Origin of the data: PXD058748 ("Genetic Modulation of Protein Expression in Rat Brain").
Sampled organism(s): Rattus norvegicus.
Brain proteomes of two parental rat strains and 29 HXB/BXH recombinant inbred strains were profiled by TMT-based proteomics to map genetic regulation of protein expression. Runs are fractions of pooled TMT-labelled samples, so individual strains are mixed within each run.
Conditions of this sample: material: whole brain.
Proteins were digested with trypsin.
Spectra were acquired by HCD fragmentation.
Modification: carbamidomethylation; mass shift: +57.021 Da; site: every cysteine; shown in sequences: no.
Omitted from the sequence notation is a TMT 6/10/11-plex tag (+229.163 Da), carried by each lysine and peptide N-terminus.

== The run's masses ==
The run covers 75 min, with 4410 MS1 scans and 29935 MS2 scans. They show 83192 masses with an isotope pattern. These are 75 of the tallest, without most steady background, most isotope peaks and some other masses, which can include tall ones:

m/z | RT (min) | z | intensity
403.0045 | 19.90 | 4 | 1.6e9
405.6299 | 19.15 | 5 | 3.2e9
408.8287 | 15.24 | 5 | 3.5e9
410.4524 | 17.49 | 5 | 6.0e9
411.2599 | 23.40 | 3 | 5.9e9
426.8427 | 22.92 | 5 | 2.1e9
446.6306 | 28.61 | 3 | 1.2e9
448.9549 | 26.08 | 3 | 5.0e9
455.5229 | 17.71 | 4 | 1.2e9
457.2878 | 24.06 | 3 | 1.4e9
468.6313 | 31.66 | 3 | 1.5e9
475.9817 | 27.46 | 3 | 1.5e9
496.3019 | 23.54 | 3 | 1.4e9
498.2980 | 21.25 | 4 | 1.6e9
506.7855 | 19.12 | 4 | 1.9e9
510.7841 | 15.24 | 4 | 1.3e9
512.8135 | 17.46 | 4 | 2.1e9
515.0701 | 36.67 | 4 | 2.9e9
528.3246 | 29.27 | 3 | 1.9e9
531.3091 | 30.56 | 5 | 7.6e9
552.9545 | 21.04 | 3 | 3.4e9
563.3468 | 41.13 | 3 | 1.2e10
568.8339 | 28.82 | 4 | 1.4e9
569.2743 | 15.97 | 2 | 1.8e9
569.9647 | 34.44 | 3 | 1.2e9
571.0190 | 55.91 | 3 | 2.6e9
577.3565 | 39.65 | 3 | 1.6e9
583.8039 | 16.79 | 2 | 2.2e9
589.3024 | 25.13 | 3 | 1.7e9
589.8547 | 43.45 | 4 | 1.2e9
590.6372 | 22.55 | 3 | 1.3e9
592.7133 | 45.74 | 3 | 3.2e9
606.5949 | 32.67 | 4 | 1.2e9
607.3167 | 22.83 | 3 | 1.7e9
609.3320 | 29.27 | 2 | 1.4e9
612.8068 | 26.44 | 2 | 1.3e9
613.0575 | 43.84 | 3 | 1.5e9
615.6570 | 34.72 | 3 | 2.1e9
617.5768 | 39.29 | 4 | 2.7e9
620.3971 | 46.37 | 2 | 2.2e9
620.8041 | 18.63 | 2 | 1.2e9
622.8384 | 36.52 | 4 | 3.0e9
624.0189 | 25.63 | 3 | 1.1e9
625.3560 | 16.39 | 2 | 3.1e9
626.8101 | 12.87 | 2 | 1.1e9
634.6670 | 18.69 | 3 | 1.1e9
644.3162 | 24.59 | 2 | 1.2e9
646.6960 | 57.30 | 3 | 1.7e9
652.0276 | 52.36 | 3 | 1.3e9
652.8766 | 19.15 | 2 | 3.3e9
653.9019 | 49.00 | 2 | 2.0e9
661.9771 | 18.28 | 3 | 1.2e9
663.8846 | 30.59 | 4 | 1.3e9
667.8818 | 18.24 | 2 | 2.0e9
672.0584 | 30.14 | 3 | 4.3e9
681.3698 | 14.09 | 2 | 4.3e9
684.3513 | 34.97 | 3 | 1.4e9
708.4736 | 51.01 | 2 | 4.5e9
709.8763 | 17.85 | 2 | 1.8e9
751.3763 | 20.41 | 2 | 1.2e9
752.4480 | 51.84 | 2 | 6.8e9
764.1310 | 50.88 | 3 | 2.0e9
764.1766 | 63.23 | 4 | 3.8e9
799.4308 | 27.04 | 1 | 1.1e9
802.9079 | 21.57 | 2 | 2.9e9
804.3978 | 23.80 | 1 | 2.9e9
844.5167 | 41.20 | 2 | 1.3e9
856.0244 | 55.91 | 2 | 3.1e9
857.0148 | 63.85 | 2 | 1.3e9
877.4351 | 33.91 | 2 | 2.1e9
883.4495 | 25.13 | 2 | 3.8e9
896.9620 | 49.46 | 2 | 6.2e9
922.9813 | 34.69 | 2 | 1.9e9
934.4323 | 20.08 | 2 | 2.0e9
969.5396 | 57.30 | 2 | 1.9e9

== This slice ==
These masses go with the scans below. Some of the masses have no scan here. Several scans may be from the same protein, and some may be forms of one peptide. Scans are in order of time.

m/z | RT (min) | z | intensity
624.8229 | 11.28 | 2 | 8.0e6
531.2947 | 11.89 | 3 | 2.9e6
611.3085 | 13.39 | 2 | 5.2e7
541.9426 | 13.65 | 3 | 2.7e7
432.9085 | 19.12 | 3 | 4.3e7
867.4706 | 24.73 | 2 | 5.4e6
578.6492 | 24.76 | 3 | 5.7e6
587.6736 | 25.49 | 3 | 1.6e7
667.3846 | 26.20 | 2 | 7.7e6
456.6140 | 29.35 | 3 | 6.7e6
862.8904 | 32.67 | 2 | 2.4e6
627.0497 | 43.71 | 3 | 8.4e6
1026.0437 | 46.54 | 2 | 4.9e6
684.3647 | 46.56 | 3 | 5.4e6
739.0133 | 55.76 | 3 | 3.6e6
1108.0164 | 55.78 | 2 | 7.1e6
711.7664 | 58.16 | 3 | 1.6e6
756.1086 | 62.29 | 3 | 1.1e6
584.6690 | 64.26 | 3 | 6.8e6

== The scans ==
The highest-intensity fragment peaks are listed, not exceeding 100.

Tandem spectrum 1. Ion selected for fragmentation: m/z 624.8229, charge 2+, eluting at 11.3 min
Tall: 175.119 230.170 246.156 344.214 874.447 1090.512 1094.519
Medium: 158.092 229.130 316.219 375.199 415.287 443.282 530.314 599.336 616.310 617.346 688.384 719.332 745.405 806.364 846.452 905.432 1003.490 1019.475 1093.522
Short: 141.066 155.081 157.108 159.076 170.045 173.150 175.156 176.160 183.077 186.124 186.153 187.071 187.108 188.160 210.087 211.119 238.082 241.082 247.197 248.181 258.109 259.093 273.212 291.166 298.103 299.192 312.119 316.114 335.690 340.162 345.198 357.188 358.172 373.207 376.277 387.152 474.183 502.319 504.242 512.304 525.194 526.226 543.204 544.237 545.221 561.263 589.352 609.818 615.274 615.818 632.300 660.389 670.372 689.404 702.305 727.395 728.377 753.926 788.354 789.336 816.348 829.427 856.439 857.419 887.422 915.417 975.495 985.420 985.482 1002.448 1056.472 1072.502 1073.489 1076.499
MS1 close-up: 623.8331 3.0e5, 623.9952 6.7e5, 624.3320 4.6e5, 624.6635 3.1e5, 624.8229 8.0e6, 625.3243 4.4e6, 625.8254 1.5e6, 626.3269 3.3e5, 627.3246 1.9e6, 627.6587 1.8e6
Potential peptides: {"NVSSAGEEAR": 0.99}
From: Catenin delta 2 (Ctnnd2, F1M787)
Fragment ions: 175.119 [y1 +R] | 246.156 [y2 +A] | 375.199 [y3 +E] | 504.242 [y4 +E] | 561.263 [y5 +G] | 632.300 [y6 +A] | 719.332 [y7 +S] | 806.364 [y8 +S] | 905.432 [y9 +V] | 344.214 [b1 +N] | 443.282 [b2 +V] | 530.314 [b3 +S] | 617.346 [b4 +S] | 688.384 [b5 +A] | 745.405 [b6 +G] | 874.447 [b7 +E] | 1003.490 [b8 +E] | 157.108 [y1-H2O] | 158.092 [y1-NH3] | 229.130 [y2-NH3] | 357.188 [y3-H2O] | 358.172 [y3-NH3] | 544.237 [y5-NH3] | 615.274 [y6-NH3] | 702.305 [y7-NH3] | 788.354 [y8-H2O] | 789.336 [y8-NH3] | 887.422 [y9-H2O] | 512.304 [b3-H2O] | 599.336 [b4-H2O] | 670.372 [b5-H2O] | 727.395 [b6-H2O] | 728.377 [b6-NH3] | 856.439 [b7-H2O] | 857.419 [b7-NH3] | 985.482 [b8-H2O] | 316.219 [a1] | 415.287 [a2] | 502.319 [a3] | 589.352 [a4] | 660.389 [a5] | 846.452 [a7] | 975.495 [a8] | 615.818 [precursor-H2O²⁺] | 616.310 [precursor-NH3²⁺] | 141.066 [SA-H2O internal] | 159.076 [SA internal] | 187.071 [GE internal] | 187.108 [VS internal] | 241.082 [EE-H2O internal] | 258.109 [AGE internal] | 259.093 [EE internal] | 298.103 [GEE-H2O internal] | 316.114 [GEE internal] | 387.152 [AGEE internal] | 230.170 [whole tag]

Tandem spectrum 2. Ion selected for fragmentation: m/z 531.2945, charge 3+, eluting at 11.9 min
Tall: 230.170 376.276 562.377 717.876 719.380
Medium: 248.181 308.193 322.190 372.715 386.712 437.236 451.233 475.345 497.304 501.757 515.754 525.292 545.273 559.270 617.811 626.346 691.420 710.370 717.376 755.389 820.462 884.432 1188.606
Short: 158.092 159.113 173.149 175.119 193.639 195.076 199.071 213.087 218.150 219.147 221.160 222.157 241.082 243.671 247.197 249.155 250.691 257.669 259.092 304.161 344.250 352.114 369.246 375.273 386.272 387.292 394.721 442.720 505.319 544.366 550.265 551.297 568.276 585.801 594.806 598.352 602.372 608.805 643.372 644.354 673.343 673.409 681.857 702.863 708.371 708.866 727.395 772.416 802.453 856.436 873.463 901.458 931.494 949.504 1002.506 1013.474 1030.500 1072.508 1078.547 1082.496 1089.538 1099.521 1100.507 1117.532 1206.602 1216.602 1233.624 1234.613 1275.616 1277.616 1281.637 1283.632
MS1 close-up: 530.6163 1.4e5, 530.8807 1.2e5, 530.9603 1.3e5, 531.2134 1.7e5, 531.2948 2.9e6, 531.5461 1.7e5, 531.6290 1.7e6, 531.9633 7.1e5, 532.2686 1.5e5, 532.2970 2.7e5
Potential peptides: {"RQEEEESVK": 0.99}
From: YTH domain-containing family protein (Ythdf2, B2GUU1)
Fragment ions: 376.276 [y1 +K] | 475.345 [y2 +V] | 562.377 [y3 +S] | 691.420 [y4 +E] | 820.462 [y5 +E] | 949.504 [y6 +E] | 1078.547 [y7 +E] | 1206.602 [y8 +Q] | 386.272 [b1 +R] | 193.639 [b1²⁺] | 257.669 [b2²⁺ +Q] | 643.372 [b3 +E] | 322.190 [b3²⁺] | 772.416 [b4 +E] | 386.712 [b4²⁺] | 901.458 [b5 +E] | 451.233 [b5²⁺] | 1030.500 [b6 +E] | 515.754 [b6²⁺] | 1117.532 [b7 +S] | 559.270 [b7²⁺] | 1216.602 [b8 +V] | 608.805 [b8²⁺] | 544.366 [y3-H2O] | 673.409 [y4-H2O] | 802.453 [y5-H2O] | 931.494 [y6-H2O] | 1188.606 [y8-H2O] | 594.806 [y8-H2O²⁺] | 497.304 [b2-NH3] | 249.155 [b2-NH3²⁺] | 626.346 [b3-NH3] | 755.389 [b4-NH3] | 884.432 [b5-NH3] | 442.720 [b5-NH3²⁺] | 1013.474 [b6-NH3] | 1099.521 [b7-H2O] | 1100.507 [b7-NH3] | 550.265 [b7-H2O²⁺] | 873.463 [a5] | 1002.506 [a6] | 1089.538 [a7] | 525.292 [precursor-H2O³⁺] | 241.082 [EE-H2O internal] | 259.092 [EE internal] | 230.170 [whole tag]

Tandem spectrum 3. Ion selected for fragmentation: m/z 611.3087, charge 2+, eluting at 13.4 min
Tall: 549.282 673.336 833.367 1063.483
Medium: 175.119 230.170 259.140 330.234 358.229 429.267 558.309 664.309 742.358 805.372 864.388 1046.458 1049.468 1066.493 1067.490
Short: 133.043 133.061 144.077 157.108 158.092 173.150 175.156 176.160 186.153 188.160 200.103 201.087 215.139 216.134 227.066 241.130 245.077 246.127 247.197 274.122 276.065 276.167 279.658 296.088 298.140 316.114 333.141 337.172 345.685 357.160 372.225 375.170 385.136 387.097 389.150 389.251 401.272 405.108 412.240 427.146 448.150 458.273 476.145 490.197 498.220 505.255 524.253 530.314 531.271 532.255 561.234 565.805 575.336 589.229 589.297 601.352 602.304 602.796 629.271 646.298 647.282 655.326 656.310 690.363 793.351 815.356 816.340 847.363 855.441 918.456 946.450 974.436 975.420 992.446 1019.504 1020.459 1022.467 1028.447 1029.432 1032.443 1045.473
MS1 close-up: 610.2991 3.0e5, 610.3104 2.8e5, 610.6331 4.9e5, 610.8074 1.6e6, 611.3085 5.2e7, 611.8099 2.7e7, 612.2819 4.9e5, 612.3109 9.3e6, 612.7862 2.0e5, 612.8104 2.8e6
Potential peptides: {"QAEDCITR": 0.99}
From: Glutathione S-transferase LANCL1 (Lancl1, Q9QX69)
Fragment ions: 175.119 [y1 +R] | 276.167 [y2 +T] | 389.251 [y3 +I] | 549.282 [y4 +C] | 664.309 [y5 +D] | 793.351 [y6 +E] | 864.388 [y7 +A] | 358.229 [b1 +Q] | 429.267 [b2 +A] | 558.309 [b3 +E] | 673.336 [b4 +D] | 833.367 [b5 +C] | 946.450 [b6 +I] | 157.108 [y1-H2O] | 158.092 [y1-NH3] | 259.140 [y2-NH3] | 372.225 [y3-NH3] | 531.271 [y4-H2O] | 532.255 [y4-NH3] | 646.298 [y5-H2O] | 647.282 [y5-NH3] | 847.363 [y7-NH3] | 412.240 [b2-NH3] | 655.326 [b4-H2O] | 656.310 [b4-NH3] | 815.356 [b5-H2O] | 816.340 [b5-NH3] | 330.234 [a1] | 401.272 [a2] | 530.314 [a3] | 805.372 [a5] | 918.456 [a6] | 602.304 [precursor-H2O²⁺] | 602.796 [precursor-NH3²⁺] | 201.087 [AE internal] | 215.139 [IT internal] | 227.066 [ED-H2O internal] | 245.077 [ED internal] | 246.127 [CI-CO internal] | 274.122 [CI internal] | 276.065 [DC internal] | 316.114 [AED internal] | 357.160 [CIT-H2O internal] | 375.170 [CIT internal] | 387.097 [EDC-H2O internal] | 389.150 [DCI internal] | 405.108 [EDC internal] | 476.145 [AEDC internal] | 490.197 [DCIT internal] | 133.043 [Imm-C(cam)] | 230.170 [whole tag]

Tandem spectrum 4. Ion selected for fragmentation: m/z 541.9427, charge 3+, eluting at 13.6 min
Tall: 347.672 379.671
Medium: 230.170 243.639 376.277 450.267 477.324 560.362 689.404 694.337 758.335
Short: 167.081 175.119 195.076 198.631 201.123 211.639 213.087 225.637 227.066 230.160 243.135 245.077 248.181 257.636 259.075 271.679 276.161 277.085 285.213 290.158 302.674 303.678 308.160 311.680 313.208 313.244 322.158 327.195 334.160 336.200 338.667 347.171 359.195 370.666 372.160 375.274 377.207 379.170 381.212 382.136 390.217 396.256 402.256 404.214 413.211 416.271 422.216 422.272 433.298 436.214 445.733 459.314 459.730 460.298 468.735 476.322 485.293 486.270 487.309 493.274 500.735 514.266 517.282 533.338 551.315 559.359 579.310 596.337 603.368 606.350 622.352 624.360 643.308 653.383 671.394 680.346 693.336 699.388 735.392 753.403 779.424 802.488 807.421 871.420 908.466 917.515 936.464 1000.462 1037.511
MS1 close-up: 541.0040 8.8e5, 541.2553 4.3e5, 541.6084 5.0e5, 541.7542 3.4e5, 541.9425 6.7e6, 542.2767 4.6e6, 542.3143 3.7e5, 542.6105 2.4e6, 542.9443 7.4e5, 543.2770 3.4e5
Potential peptides: {"M[Oxidation]HEDIEM[Oxidation]TK": 0.99}
From: Excitatory amino acid transporter 2 (Slc1a2, P31596)
Fragment ions: 376.277 [y1 +K] | 477.324 [y2 +T] | 624.360 [y3 +M[Oxidation]] | 753.403 [y4 +E] | 377.207 [b1 +M[Oxidation]] | 514.266 [b2 +H] | 257.636 [b2²⁺] | 643.308 [b3 +E] | 322.158 [b3²⁺] | 758.335 [b4 +D] | 379.671 [b4²⁺] | 871.420 [b5 +I] | 436.214 [b5²⁺] | 1000.462 [b6 +E] | 500.735 [b6²⁺] | 459.314 [y2-H2O] | 460.298 [y2-NH3] | 230.160 [y2-H2O²⁺] | 560.362 [y3-CH4SO] | 606.350 [y3-H2O] | 303.678 [y3-H2O²⁺] | 689.404 [y4-CH4SO] | 735.392 [y4-H2O] | 802.488 [y5-CH4SO] | 917.515 [y6-CH4SO] | 450.267 [b2-CH4SO] | 579.310 [b3-CH4SO] | 694.337 [b4-CH4SO] | 370.666 [b4-H2O²⁺] | 807.421 [b5-CH4SO] | 936.464 [b6-CH4SO] | 486.270 [a2] | 382.136 [HED internal] | 230.170 [whole tag]

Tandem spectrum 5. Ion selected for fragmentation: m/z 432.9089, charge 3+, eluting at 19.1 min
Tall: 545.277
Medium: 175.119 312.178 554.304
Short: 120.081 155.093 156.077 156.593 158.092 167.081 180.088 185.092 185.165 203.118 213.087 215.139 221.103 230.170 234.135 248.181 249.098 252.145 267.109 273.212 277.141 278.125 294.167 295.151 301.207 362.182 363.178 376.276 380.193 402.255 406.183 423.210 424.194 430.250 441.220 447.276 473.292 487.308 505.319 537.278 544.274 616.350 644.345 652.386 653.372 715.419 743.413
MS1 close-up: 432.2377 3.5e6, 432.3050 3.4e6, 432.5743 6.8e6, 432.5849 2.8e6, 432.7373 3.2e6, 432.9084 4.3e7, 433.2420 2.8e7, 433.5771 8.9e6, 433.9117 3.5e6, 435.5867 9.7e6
Potential peptides: {"AEDVVLEHR": 0.99}
From: Chitinase domain-containing protein 1 (Chid1, A0JPQ9)
Fragment ions: 175.119 [y1 +R] | 312.178 [y2 +H] | 156.593 [y2²⁺] | 441.220 [y3 +E] | 554.304 [y4 +L] | 653.372 [y5 +V] | 301.207 [b1 +A] | 430.250 [b2 +E] | 545.277 [b3 +D] | 644.345 [b4 +V] | 743.413 [b5 +V] | 158.092 [y1-NH3] | 294.167 [y2-H2O] | 295.151 [y2-NH3] | 423.210 [y3-H2O] | 424.194 [y3-NH3] | 537.278 [y4-NH3] | 273.212 [a1] | 402.255 [a2] | 616.350 [a4] | 715.419 [a5] | 249.098 [EH-H2O internal] | 267.109 [EH internal] | 362.182 [LEH-H2O internal] | 380.193 [LEH internal] | 230.170 [whole tag]

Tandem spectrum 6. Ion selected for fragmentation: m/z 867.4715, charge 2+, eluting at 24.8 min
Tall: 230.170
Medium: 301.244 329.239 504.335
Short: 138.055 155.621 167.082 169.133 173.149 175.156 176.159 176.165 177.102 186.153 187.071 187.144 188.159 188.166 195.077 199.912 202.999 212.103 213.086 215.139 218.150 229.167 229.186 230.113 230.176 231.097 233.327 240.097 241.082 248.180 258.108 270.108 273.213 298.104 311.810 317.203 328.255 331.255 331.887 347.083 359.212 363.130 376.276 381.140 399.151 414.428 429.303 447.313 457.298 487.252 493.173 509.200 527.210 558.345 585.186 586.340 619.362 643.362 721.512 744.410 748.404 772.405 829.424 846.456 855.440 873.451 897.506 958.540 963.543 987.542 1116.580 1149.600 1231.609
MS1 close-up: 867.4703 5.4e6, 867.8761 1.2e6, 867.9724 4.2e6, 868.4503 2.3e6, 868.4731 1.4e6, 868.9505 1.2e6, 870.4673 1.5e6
Potential peptides: {"VQEGETIEDGAK": 0.99}
From: Oxidized purine nucleoside triphosphate hydrolase (Nudt1, P53369)
Fragment ions: 376.276 [y1 +K] | 447.313 [y2 +A] | 504.335 [y3 +G] | 619.362 [y4 +D] | 748.404 [y5 +E] | 329.239 [b1 +V] | 457.298 [b2 +Q] | 586.340 [b3 +E] | 643.362 [b4 +G] | 772.405 [b5 +E] | 873.451 [b6 +T] | 855.440 [b6-H2O] | 301.244 [a1] | 429.303 [a2] | 558.345 [a3] | 744.410 [a5] | 230.170 [whole tag]

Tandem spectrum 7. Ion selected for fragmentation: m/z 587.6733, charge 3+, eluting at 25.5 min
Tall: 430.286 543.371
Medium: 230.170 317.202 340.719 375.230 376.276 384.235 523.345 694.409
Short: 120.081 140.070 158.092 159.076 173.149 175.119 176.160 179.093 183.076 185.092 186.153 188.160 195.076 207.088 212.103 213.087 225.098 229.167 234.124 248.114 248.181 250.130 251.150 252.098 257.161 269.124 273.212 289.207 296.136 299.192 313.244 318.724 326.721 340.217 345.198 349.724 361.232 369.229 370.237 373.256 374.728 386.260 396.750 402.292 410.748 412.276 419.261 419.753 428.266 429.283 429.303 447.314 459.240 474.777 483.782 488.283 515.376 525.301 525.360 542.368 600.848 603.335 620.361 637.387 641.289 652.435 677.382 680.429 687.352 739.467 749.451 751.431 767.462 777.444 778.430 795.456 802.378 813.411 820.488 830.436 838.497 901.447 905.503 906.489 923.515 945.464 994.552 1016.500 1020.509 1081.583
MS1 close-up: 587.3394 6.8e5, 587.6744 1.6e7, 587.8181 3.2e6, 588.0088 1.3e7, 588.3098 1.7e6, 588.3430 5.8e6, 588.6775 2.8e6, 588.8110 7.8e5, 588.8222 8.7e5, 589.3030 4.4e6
Potential peptides: {"SIIHSAQTGNFK": 0.99}
From: ATP synthase F(0) complex subunit g, mitochondrial (Atp5mg, Q6PDU7)
Fragment ions: 376.276 [y1 +K] | 523.345 [y2 +F] | 637.387 [y3 +N] | 694.409 [y4 +G] | 795.456 [y5 +T] | 923.515 [y6 +Q] | 994.552 [y7 +A] | 1081.583 [y8 +S] | 317.202 [b1 +S] | 430.286 [b2 +I] | 543.371 [b3 +I] | 680.429 [b4 +H] | 340.719 [b4²⁺] | 767.462 [b5 +S] | 384.235 [b5²⁺] | 838.497 [b6 +A] | 419.753 [b6²⁺] | 483.782 [b7²⁺ +Q] | 620.361 [y3-NH3] | 677.382 [y4-NH3] | 777.444 [y5-H2O] | 778.430 [y5-NH3] | 905.503 [y6-H2O] | 906.489 [y6-NH3] | 412.276 [b2-H2O] | 525.360 [b3-H2O] | 749.451 [b5-H2O] | 375.230 [b5-H2O²⁺] | 820.488 [b6-H2O] | 410.748 [b6-H2O²⁺] | 474.777 [b7-H2O²⁺] | 525.301 [b8-H2O²⁺] | 289.207 [a1] | 402.292 [a2] | 515.376 [a3] | 652.435 [a4] | 739.467 [a5] | 159.076 [SA internal] | 207.088 [HS-H2O internal] | 225.098 [HS internal] | 251.150 [IH internal] | 296.136 [HSA internal] | 120.081 [Imm-F] | 230.170 [whole tag]

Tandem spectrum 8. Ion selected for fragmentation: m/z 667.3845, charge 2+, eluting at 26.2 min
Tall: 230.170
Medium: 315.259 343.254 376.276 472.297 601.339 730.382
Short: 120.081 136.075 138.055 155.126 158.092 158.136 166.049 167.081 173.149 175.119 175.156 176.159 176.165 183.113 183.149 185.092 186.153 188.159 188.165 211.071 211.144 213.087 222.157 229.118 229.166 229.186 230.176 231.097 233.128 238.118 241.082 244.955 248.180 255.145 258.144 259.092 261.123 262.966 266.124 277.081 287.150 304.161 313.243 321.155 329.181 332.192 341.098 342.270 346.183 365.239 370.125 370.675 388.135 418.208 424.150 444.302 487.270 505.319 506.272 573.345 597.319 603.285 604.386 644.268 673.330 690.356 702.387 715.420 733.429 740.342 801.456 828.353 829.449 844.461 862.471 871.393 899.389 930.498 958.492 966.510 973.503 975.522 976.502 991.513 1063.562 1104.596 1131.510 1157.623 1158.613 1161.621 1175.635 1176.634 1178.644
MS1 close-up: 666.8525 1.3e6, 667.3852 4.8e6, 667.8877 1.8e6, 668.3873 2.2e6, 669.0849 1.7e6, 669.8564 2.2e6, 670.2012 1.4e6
Potential peptides: {"IEEEVEK": 0.99}
From: 5'-3' exoribonuclease 1 (Xrn1, D4ABN8)
Fragment ions: 376.276 [y1 +K] | 505.319 [y2 +E] | 604.386 [y3 +V] | 733.429 [y4 +E] | 862.471 [y5 +E] | 991.513 [y6 +E] | 343.254 [b1 +I] | 472.297 [b2 +E] | 601.339 [b3 +E] | 730.382 [b4 +E] | 829.449 [b5 +V] | 958.492 [b6 +E] | 715.420 [y4-H2O] | 844.461 [y5-H2O] | 973.503 [y6-H2O] | 315.259 [a1] | 444.302 [a2] | 573.345 [a3] | 702.387 [a4] | 801.456 [a5] | 930.498 [a6] | 370.125 [EEE-H2O internal] | 388.135 [EEE internal] | 230.170 [whole tag]

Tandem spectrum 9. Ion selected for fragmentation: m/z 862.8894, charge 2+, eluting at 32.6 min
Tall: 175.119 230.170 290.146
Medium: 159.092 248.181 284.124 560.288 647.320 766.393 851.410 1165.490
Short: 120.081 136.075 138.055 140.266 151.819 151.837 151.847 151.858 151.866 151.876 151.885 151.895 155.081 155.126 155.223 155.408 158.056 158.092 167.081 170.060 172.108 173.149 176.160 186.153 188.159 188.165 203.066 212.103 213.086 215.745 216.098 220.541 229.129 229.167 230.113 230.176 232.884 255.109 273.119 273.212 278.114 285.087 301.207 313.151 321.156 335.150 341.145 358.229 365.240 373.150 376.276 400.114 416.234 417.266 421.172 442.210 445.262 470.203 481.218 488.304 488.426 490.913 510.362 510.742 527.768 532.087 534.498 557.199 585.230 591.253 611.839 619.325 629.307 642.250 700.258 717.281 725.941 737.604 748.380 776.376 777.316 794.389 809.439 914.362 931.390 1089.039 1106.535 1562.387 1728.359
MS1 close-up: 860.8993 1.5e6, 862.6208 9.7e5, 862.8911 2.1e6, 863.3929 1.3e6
Potential peptides: {"AGSDSFGPGEWDDR": 0.99}
From: Transmembrane BAX inhibitor motif containing 1 (Tmbim1, A0A0G2K356)
Fragment ions: 175.119 [y1 +R] | 290.146 [y2 +D] | 591.253 [y4 +WD] | 777.316 [y6 +GE] | 931.390 [y8 +GP] | 1165.490 [y10 +SF] | 301.207 [b1 +A] | 358.229 [b2 +G] | 445.262 [b3 +S] | 560.288 [b4 +D] | 647.320 [b5 +S] | 794.389 [b6 +F] | 851.410 [b7 +G] | 158.092 [y1-NH3] | 273.119 [y2-NH3] | 914.362 [y8-NH3] | 629.307 [b5-H2O] | 776.376 [b6-H2O] | 273.212 [a1] | 417.266 [a3] | 619.325 [a5] | 766.393 [a6] | 155.081 [GP internal] | 203.066 [SD internal] | 212.103 [GPG internal] | 284.124 [PGE internal] | 341.145 [GPGE internal] | 373.150 [GEW internal] | 470.203 [PGEW internal] | 585.230 [PGEWD internal] | 700.258 [PGEWDD internal] | 120.081 [Imm-F] | 159.092 [Imm-W] | 230.170 [whole tag]

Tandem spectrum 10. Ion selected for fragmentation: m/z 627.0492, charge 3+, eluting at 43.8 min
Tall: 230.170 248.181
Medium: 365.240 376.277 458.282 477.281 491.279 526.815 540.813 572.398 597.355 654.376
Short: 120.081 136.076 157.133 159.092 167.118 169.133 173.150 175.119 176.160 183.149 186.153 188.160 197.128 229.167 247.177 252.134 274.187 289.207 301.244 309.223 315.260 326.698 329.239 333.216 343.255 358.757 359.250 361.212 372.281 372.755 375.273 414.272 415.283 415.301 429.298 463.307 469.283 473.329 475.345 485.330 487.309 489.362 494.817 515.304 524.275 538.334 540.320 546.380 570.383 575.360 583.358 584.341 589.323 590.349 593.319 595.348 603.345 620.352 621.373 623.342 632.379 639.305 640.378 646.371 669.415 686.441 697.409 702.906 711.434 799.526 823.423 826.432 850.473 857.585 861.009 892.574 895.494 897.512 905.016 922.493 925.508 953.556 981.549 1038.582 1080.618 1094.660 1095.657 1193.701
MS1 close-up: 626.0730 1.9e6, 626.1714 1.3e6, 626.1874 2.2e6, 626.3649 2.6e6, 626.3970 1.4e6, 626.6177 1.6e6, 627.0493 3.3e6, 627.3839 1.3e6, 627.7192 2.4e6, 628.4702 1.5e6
Potential peptides: {"EVMVFDKPVK": 0.90}
From: Polyamine oxidase (Paox, A0A8I6AEP5)
Fragment ions: 376.277 [y1 +K] | 475.345 [y2 +V] | 572.398 [y3 +P] | 711.434 [y8²⁺] | 458.282 [b2 +EV] | 589.323 [b3 +M] | 654.376 [b7²⁺] | 702.906 [b8²⁺ +P] | 359.250 [y1-NH3] | 621.373 [precursor-NH3³⁺] | 669.415 [DKPV internal] | 120.081 [Imm-F] | 230.170 [whole tag]

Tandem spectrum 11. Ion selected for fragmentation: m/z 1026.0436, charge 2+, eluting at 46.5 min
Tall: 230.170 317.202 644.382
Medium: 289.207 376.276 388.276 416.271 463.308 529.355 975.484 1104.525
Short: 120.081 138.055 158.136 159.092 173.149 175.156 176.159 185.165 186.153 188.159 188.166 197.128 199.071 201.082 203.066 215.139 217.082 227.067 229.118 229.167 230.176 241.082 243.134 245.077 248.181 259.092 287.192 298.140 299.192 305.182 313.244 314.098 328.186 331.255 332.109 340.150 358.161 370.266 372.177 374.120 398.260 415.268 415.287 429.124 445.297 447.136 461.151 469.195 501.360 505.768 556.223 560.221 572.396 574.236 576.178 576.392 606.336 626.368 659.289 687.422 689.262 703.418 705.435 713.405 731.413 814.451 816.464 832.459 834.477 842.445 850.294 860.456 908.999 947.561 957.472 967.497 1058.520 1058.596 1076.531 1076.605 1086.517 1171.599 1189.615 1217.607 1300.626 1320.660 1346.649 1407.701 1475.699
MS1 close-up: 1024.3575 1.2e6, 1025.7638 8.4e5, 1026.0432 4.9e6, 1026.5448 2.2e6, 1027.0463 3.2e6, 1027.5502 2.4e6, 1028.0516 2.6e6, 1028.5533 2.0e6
Potential peptides: {"SVLDSEDEIEELSK": 0.99}
From: Chitinase domain-containing protein 1 (Chid1, A0JPQ9)
Fragment ions: 376.276 [y1 +K] | 463.308 [y2 +S] | 576.392 [y3 +L] | 705.435 [y4 +E] | 834.477 [y5 +E] | 947.561 [y6 +I] | 1076.605 [y7 +E] | 1407.701 [y10 +SED] | 317.202 [b1 +S] | 416.271 [b2 +V] | 529.355 [b3 +L] | 644.382 [b4 +D] | 731.413 [b5 +S] | 860.456 [b6 +E] | 975.484 [b7 +D] | 1104.525 [b8 +E] | 1217.607 [b9 +I] | 1346.649 [b10 +E] | 1475.699 [b11 +E] | 445.297 [y2-H2O] | 687.422 [y4-H2O] | 816.464 [y5-H2O] | 1058.596 [y7-H2O] | 398.260 [b2-H2O] | 626.368 [b4-H2O] | 713.405 [b5-H2O] | 842.445 [b6-H2O] | 957.472 [b7-H2O] | 1086.517 [b8-H2O] | 289.207 [a1] | 388.276 [a2] | 501.360 [a3] | 703.418 [a5] | 832.459 [a6] | 1076.531 [a8] | 1189.615 [a9] | 199.071 [SE-H2O internal] | 203.066 [DS internal] | 215.139 [EI-CO internal] | 217.082 [SE internal] | 227.067 [ED-H2O internal] | 229.118 [LD internal] | 241.082 [EE-H2O internal] | 243.134 [EI internal] | 245.077 [ED internal] | 259.092 [EE internal] | 314.098 [DSE-H2O internal] | 328.186 [VLD internal] | 332.109 [DSE internal] | 340.150 [DEI-H2O internal] | 358.161 [DEI internal] | 372.177 [EIE internal] | 374.120 [EDE internal] | 447.136 [DSED internal] | 461.151 [SEDE internal] | 230.170 [whole tag]

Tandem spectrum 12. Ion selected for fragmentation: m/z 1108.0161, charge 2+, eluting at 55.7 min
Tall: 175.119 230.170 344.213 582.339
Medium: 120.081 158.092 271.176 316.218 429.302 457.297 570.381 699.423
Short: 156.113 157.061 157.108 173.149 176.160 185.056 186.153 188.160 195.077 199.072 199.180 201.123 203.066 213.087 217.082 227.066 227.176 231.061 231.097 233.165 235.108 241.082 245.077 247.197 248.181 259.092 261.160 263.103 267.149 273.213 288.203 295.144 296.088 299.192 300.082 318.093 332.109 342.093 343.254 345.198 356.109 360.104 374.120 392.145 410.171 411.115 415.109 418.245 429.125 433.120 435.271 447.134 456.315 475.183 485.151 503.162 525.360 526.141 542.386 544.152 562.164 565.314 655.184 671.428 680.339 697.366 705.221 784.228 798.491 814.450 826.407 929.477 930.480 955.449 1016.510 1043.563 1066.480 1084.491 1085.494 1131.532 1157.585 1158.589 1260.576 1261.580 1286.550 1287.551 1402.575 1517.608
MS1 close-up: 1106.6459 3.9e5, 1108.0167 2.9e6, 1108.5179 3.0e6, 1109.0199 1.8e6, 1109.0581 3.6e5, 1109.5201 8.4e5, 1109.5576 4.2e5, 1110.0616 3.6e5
Potential peptides: {"NLLEDDSDEEEDFFLR": 0.99}
From: Vesicle-associated membrane protein 4 (Vamp4, A0ABK0M2V9)
Fragment ions: 175.119 [y1 +R] | 288.203 [y2 +L] | 435.271 [y3 +F] | 582.339 [y4 +F] | 697.366 [y5 +D] | 826.407 [y6 +E] | 955.449 [y7 +E] | 1084.491 [y8 +E] | 1286.550 [y10 +SD] | 344.213 [b1 +N] | 457.297 [b2 +L] | 570.381 [b3 +L] | 699.423 [b4 +E] | 814.450 [b5 +D] | 929.477 [b6 +D] | 1016.510 [b7 +S] | 1131.532 [b8 +D] | 1260.576 [b9 +E] | 157.108 [y1-H2O] | 158.092 [y1-NH3] | 271.176 [y2-NH3] | 418.245 [y3-NH3] | 565.314 [y4-NH3] | 680.339 [y5-NH3] | 1066.480 [y8-H2O] | 316.218 [a1] | 429.302 [a2] | 542.386 [a3] | 671.428 [a4] | 185.056 [DS-H2O internal] | 199.180 [LL-CO internal] | 203.066 [DS internal] | 217.082 [ED-CO internal] | 227.066 [ED-H2O internal] | 227.176 [LL internal] | 231.061 [DD internal] | 231.097 [EE-CO internal] | 233.165 [FL-CO internal] | 235.108 [DF-CO internal] | 241.082 [EE-H2O internal] | 245.077 [ED internal] | 259.092 [EE internal] | 261.160 [FL internal] | 263.103 [DF internal] | 267.149 [FF-CO internal] | 295.144 [FF internal] | 300.082 [DDS-H2O internal] | 318.093 [DDS internal] | 332.109 [SDE internal] | 342.093 [EDD-H2O internal] | 356.109 [DEE-H2O internal] | 360.104 [EDD internal] | 374.120 [DEE internal] | 392.145 [EDF internal] | 410.171 [DFF internal] | 433.120 [DDSD internal] | 447.134 [EDDS internal] | 503.162 [DEEE internal] | 120.081 [Imm-F] | 230.170 [whole tag] | 930.480 [b6 iso1] | 1085.494 [y8 iso1] | 1261.580 [b9 iso1]

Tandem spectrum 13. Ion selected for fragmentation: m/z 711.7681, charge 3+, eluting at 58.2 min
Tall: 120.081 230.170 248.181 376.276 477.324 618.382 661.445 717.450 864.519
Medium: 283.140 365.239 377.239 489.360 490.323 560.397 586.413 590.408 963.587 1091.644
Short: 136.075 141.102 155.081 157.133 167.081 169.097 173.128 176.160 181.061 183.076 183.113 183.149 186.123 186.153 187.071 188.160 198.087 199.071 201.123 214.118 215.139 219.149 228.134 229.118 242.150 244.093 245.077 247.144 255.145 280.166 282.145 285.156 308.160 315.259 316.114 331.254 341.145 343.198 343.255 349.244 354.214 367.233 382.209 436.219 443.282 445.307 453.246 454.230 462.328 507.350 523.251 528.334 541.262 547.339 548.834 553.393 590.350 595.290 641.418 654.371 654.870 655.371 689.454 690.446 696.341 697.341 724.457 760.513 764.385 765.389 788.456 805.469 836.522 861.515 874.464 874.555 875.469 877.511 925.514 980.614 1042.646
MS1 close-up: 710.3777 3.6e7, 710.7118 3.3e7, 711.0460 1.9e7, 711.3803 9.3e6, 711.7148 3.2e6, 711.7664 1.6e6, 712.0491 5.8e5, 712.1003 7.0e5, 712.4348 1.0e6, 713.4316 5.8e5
Potential peptides: {"FLQVFVQPANVAITK": 0.99}
From: Rho GTPase-activating protein 39 (Arhgap39, A6HSD4)
Fragment ions: 376.276 [y1 +K] | 477.324 [y2 +T] | 590.408 [y3 +I] | 661.445 [y4 +A] | 760.513 [y5 +V] | 874.555 [y6 +N] | 1042.646 [y8 +PA] | 377.239 [b1 +F] | 490.323 [b2 +L] | 618.382 [b3 +Q] | 717.450 [b4 +V] | 864.519 [b5 +F] | 963.587 [b6 +V] | 1091.644 [b7 +Q] | 349.244 [a1] | 462.328 [a2] | 689.454 [a4] | 836.522 [a5] | 141.102 [PA-CO internal] | 169.097 [PA internal] | 186.123 [NV-CO internal] | 214.118 [NV internal] | 215.139 [IT internal] | 219.149 [VF-CO internal] | 228.134 [QV internal] | 242.150 [LQ internal] | 247.144 [VF internal] | 283.140 [PAN internal] | 285.156 [ANV internal] | 382.209 [PANV internal] | 453.246 [PANVA internal] | 120.081 [Imm-F] | 230.170 [whole tag]

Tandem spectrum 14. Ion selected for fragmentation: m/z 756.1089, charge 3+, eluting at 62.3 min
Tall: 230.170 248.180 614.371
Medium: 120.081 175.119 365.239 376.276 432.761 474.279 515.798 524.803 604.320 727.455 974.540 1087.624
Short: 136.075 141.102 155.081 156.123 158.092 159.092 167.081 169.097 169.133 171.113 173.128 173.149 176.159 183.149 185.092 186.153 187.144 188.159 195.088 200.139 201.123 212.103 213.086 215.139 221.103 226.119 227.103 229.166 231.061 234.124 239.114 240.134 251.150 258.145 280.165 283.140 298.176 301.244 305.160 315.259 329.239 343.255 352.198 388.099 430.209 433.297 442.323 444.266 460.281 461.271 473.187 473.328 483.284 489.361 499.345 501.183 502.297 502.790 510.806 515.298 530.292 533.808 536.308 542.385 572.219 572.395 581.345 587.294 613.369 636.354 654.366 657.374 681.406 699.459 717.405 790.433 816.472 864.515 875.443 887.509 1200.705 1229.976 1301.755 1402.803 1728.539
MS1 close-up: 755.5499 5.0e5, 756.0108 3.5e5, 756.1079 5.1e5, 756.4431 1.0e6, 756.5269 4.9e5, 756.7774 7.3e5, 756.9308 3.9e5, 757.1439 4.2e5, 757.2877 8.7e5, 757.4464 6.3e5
Potential peptides: {"VLGDIHTTLLSAVIPNAFR": 0.99}
From: Ganglioside-induced differentiation-associated protein 1-like 1 (Gdap1l1, B4F774)
Fragment ions: 175.119 [y1 +R] | 604.320 [y5] | 717.405 [y6 +I] | 816.472 [y7 +V] | 887.509 [y8 +A] | 974.540 [y9 +S] | 1087.624 [y10 +L] | 1200.705 [y11 +L] | 1301.755 [y12 +T] | 1402.803 [y13 +T] | 329.239 [b1 +V] | 442.323 [b2 +L] | 499.345 [b3 +G] | 614.371 [b4 +D] | 727.455 [b5 +I] | 864.515 [b6 +H] | 432.761 [b6²⁺] | 483.284 [b7²⁺ +T] | 533.808 [b8²⁺ +T] | 158.092 [y1-NH3] | 305.160 [y2-NH3] | 587.294 [y5-NH3] | 474.279 [b7-H2O²⁺] | 524.803 [b8-H2O²⁺] | 581.345 [b9-H2O²⁺] | 681.406 [b11-H2O²⁺] | 301.244 [a1] | 699.459 [a5] | 171.113 [LG internal] | 173.128 [LS-CO internal] | 187.144 [TL-CO internal] | 201.123 [LS internal] | 212.103 [PN internal] | 215.139 [TL internal] | 221.103 [HT-H2O internal] | 239.114 [HT internal] | 240.134 [SAV-H2O internal] | 251.150 [IH internal] | 258.145 [SAV internal] | 283.140 [PNA internal] | 352.198 [IHT internal] | 430.209 [PNAF internal] | 120.081 [Imm-F] | 230.170 [whole tag]

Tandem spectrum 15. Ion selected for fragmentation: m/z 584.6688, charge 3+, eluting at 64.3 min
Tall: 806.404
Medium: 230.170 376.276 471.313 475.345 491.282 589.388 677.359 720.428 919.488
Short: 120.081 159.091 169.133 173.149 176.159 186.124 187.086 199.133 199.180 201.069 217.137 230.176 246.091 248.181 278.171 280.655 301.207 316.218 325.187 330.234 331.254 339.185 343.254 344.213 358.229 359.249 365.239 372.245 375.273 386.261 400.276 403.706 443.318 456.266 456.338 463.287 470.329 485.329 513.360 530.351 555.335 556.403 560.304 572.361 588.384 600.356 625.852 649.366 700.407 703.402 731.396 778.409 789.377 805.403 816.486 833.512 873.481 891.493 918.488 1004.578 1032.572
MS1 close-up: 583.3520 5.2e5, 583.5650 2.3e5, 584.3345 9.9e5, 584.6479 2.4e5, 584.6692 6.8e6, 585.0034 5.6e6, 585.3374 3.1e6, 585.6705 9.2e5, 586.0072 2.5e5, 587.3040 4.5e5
Potential peptides: {"NFWELLMNVK": 0.99}
From: Integral membrane protein 2C (Itm2c, Q5PQL7)
Fragment ions: 376.276 [y1 +K] | 475.345 [y2 +V] | 589.388 [y3 +N] | 720.428 [y4 +M] | 833.512 [y5 +L] | 344.213 [b1 +N] | 491.282 [b2 +F] | 677.359 [b3 +W] | 806.404 [b4 +E] | 919.488 [b5 +L] | 1032.572 [b6 +L] | 359.249 [y1-NH3] | 572.361 [y3-NH3] | 703.402 [y4-NH3] | 816.486 [y5-NH3] | 789.377 [b4-NH3] | 316.218 [a1] | 463.287 [a2] | 649.366 [a3] | 778.409 [a4] | 891.493 [a5] | 1004.578 [a6] | 246.091 [MN internal] | 120.081 [Imm-F] | 159.091 [Imm-W] | 230.170 [whole tag]

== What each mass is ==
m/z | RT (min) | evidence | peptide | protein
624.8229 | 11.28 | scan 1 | NVSSAGEEAR | Ctnnd2
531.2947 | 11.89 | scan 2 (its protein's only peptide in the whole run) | RQEEEESVK | Ythdf2 (rests on one peptide)
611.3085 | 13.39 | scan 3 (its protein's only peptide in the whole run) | QAEDCITR | Lancl1 (rests on one peptide)
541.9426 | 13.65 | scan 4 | M[Oxidation]HEDIEM[Oxidation]TK | Slc1a2
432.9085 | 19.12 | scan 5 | AEDVVLEHR | Chid1
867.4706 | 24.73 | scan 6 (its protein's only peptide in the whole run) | VQEGETIEDGAK | Nudt1 (rests on one peptide)
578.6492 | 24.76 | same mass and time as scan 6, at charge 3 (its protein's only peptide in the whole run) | VQEGETIEDGAK | Nudt1 (rests on one peptide)
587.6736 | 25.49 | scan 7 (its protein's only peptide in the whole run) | SIIHSAQTGNFK | Atp5mg (rests on one peptide)
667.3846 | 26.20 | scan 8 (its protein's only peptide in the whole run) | IEEEVEK | Xrn1 (rests on one peptide)
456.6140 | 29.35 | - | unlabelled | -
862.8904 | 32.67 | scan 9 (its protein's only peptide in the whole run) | AGSDSFGPGEWDDR | Tmbim1 (rests on one peptide)
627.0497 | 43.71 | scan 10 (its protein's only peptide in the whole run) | EVMVFDKPVK | Paox (rests on one peptide)
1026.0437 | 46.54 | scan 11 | SVLDSEDEIEELSK | Chid1
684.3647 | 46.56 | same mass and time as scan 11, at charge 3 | SVLDSEDEIEELSK | Chid1
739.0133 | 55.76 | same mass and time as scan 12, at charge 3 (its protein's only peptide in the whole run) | NLLEDDSDEEEDFFLR | Vamp4 (rests on one peptide)
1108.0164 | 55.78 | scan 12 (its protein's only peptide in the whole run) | NLLEDDSDEEEDFFLR | Vamp4 (rests on one peptide)
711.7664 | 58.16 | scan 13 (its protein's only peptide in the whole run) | FLQVFVQPANVAITK | Arhgap39 (rests on one peptide)
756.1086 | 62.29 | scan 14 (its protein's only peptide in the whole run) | VLGDIHTTLLSAVIPNAFR | Gdap1l1 (rests on one peptide)
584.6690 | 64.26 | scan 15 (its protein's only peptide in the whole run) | NFWELLMNVK | Itm2c (rests on one peptide)

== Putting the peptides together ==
- Scans 5 and 11: 2 peptides of Chitinase domain-containing protein 1 (Chid1, A0JPQ9). These scans cover residues 57-65 and 162-175 of its 393 residues.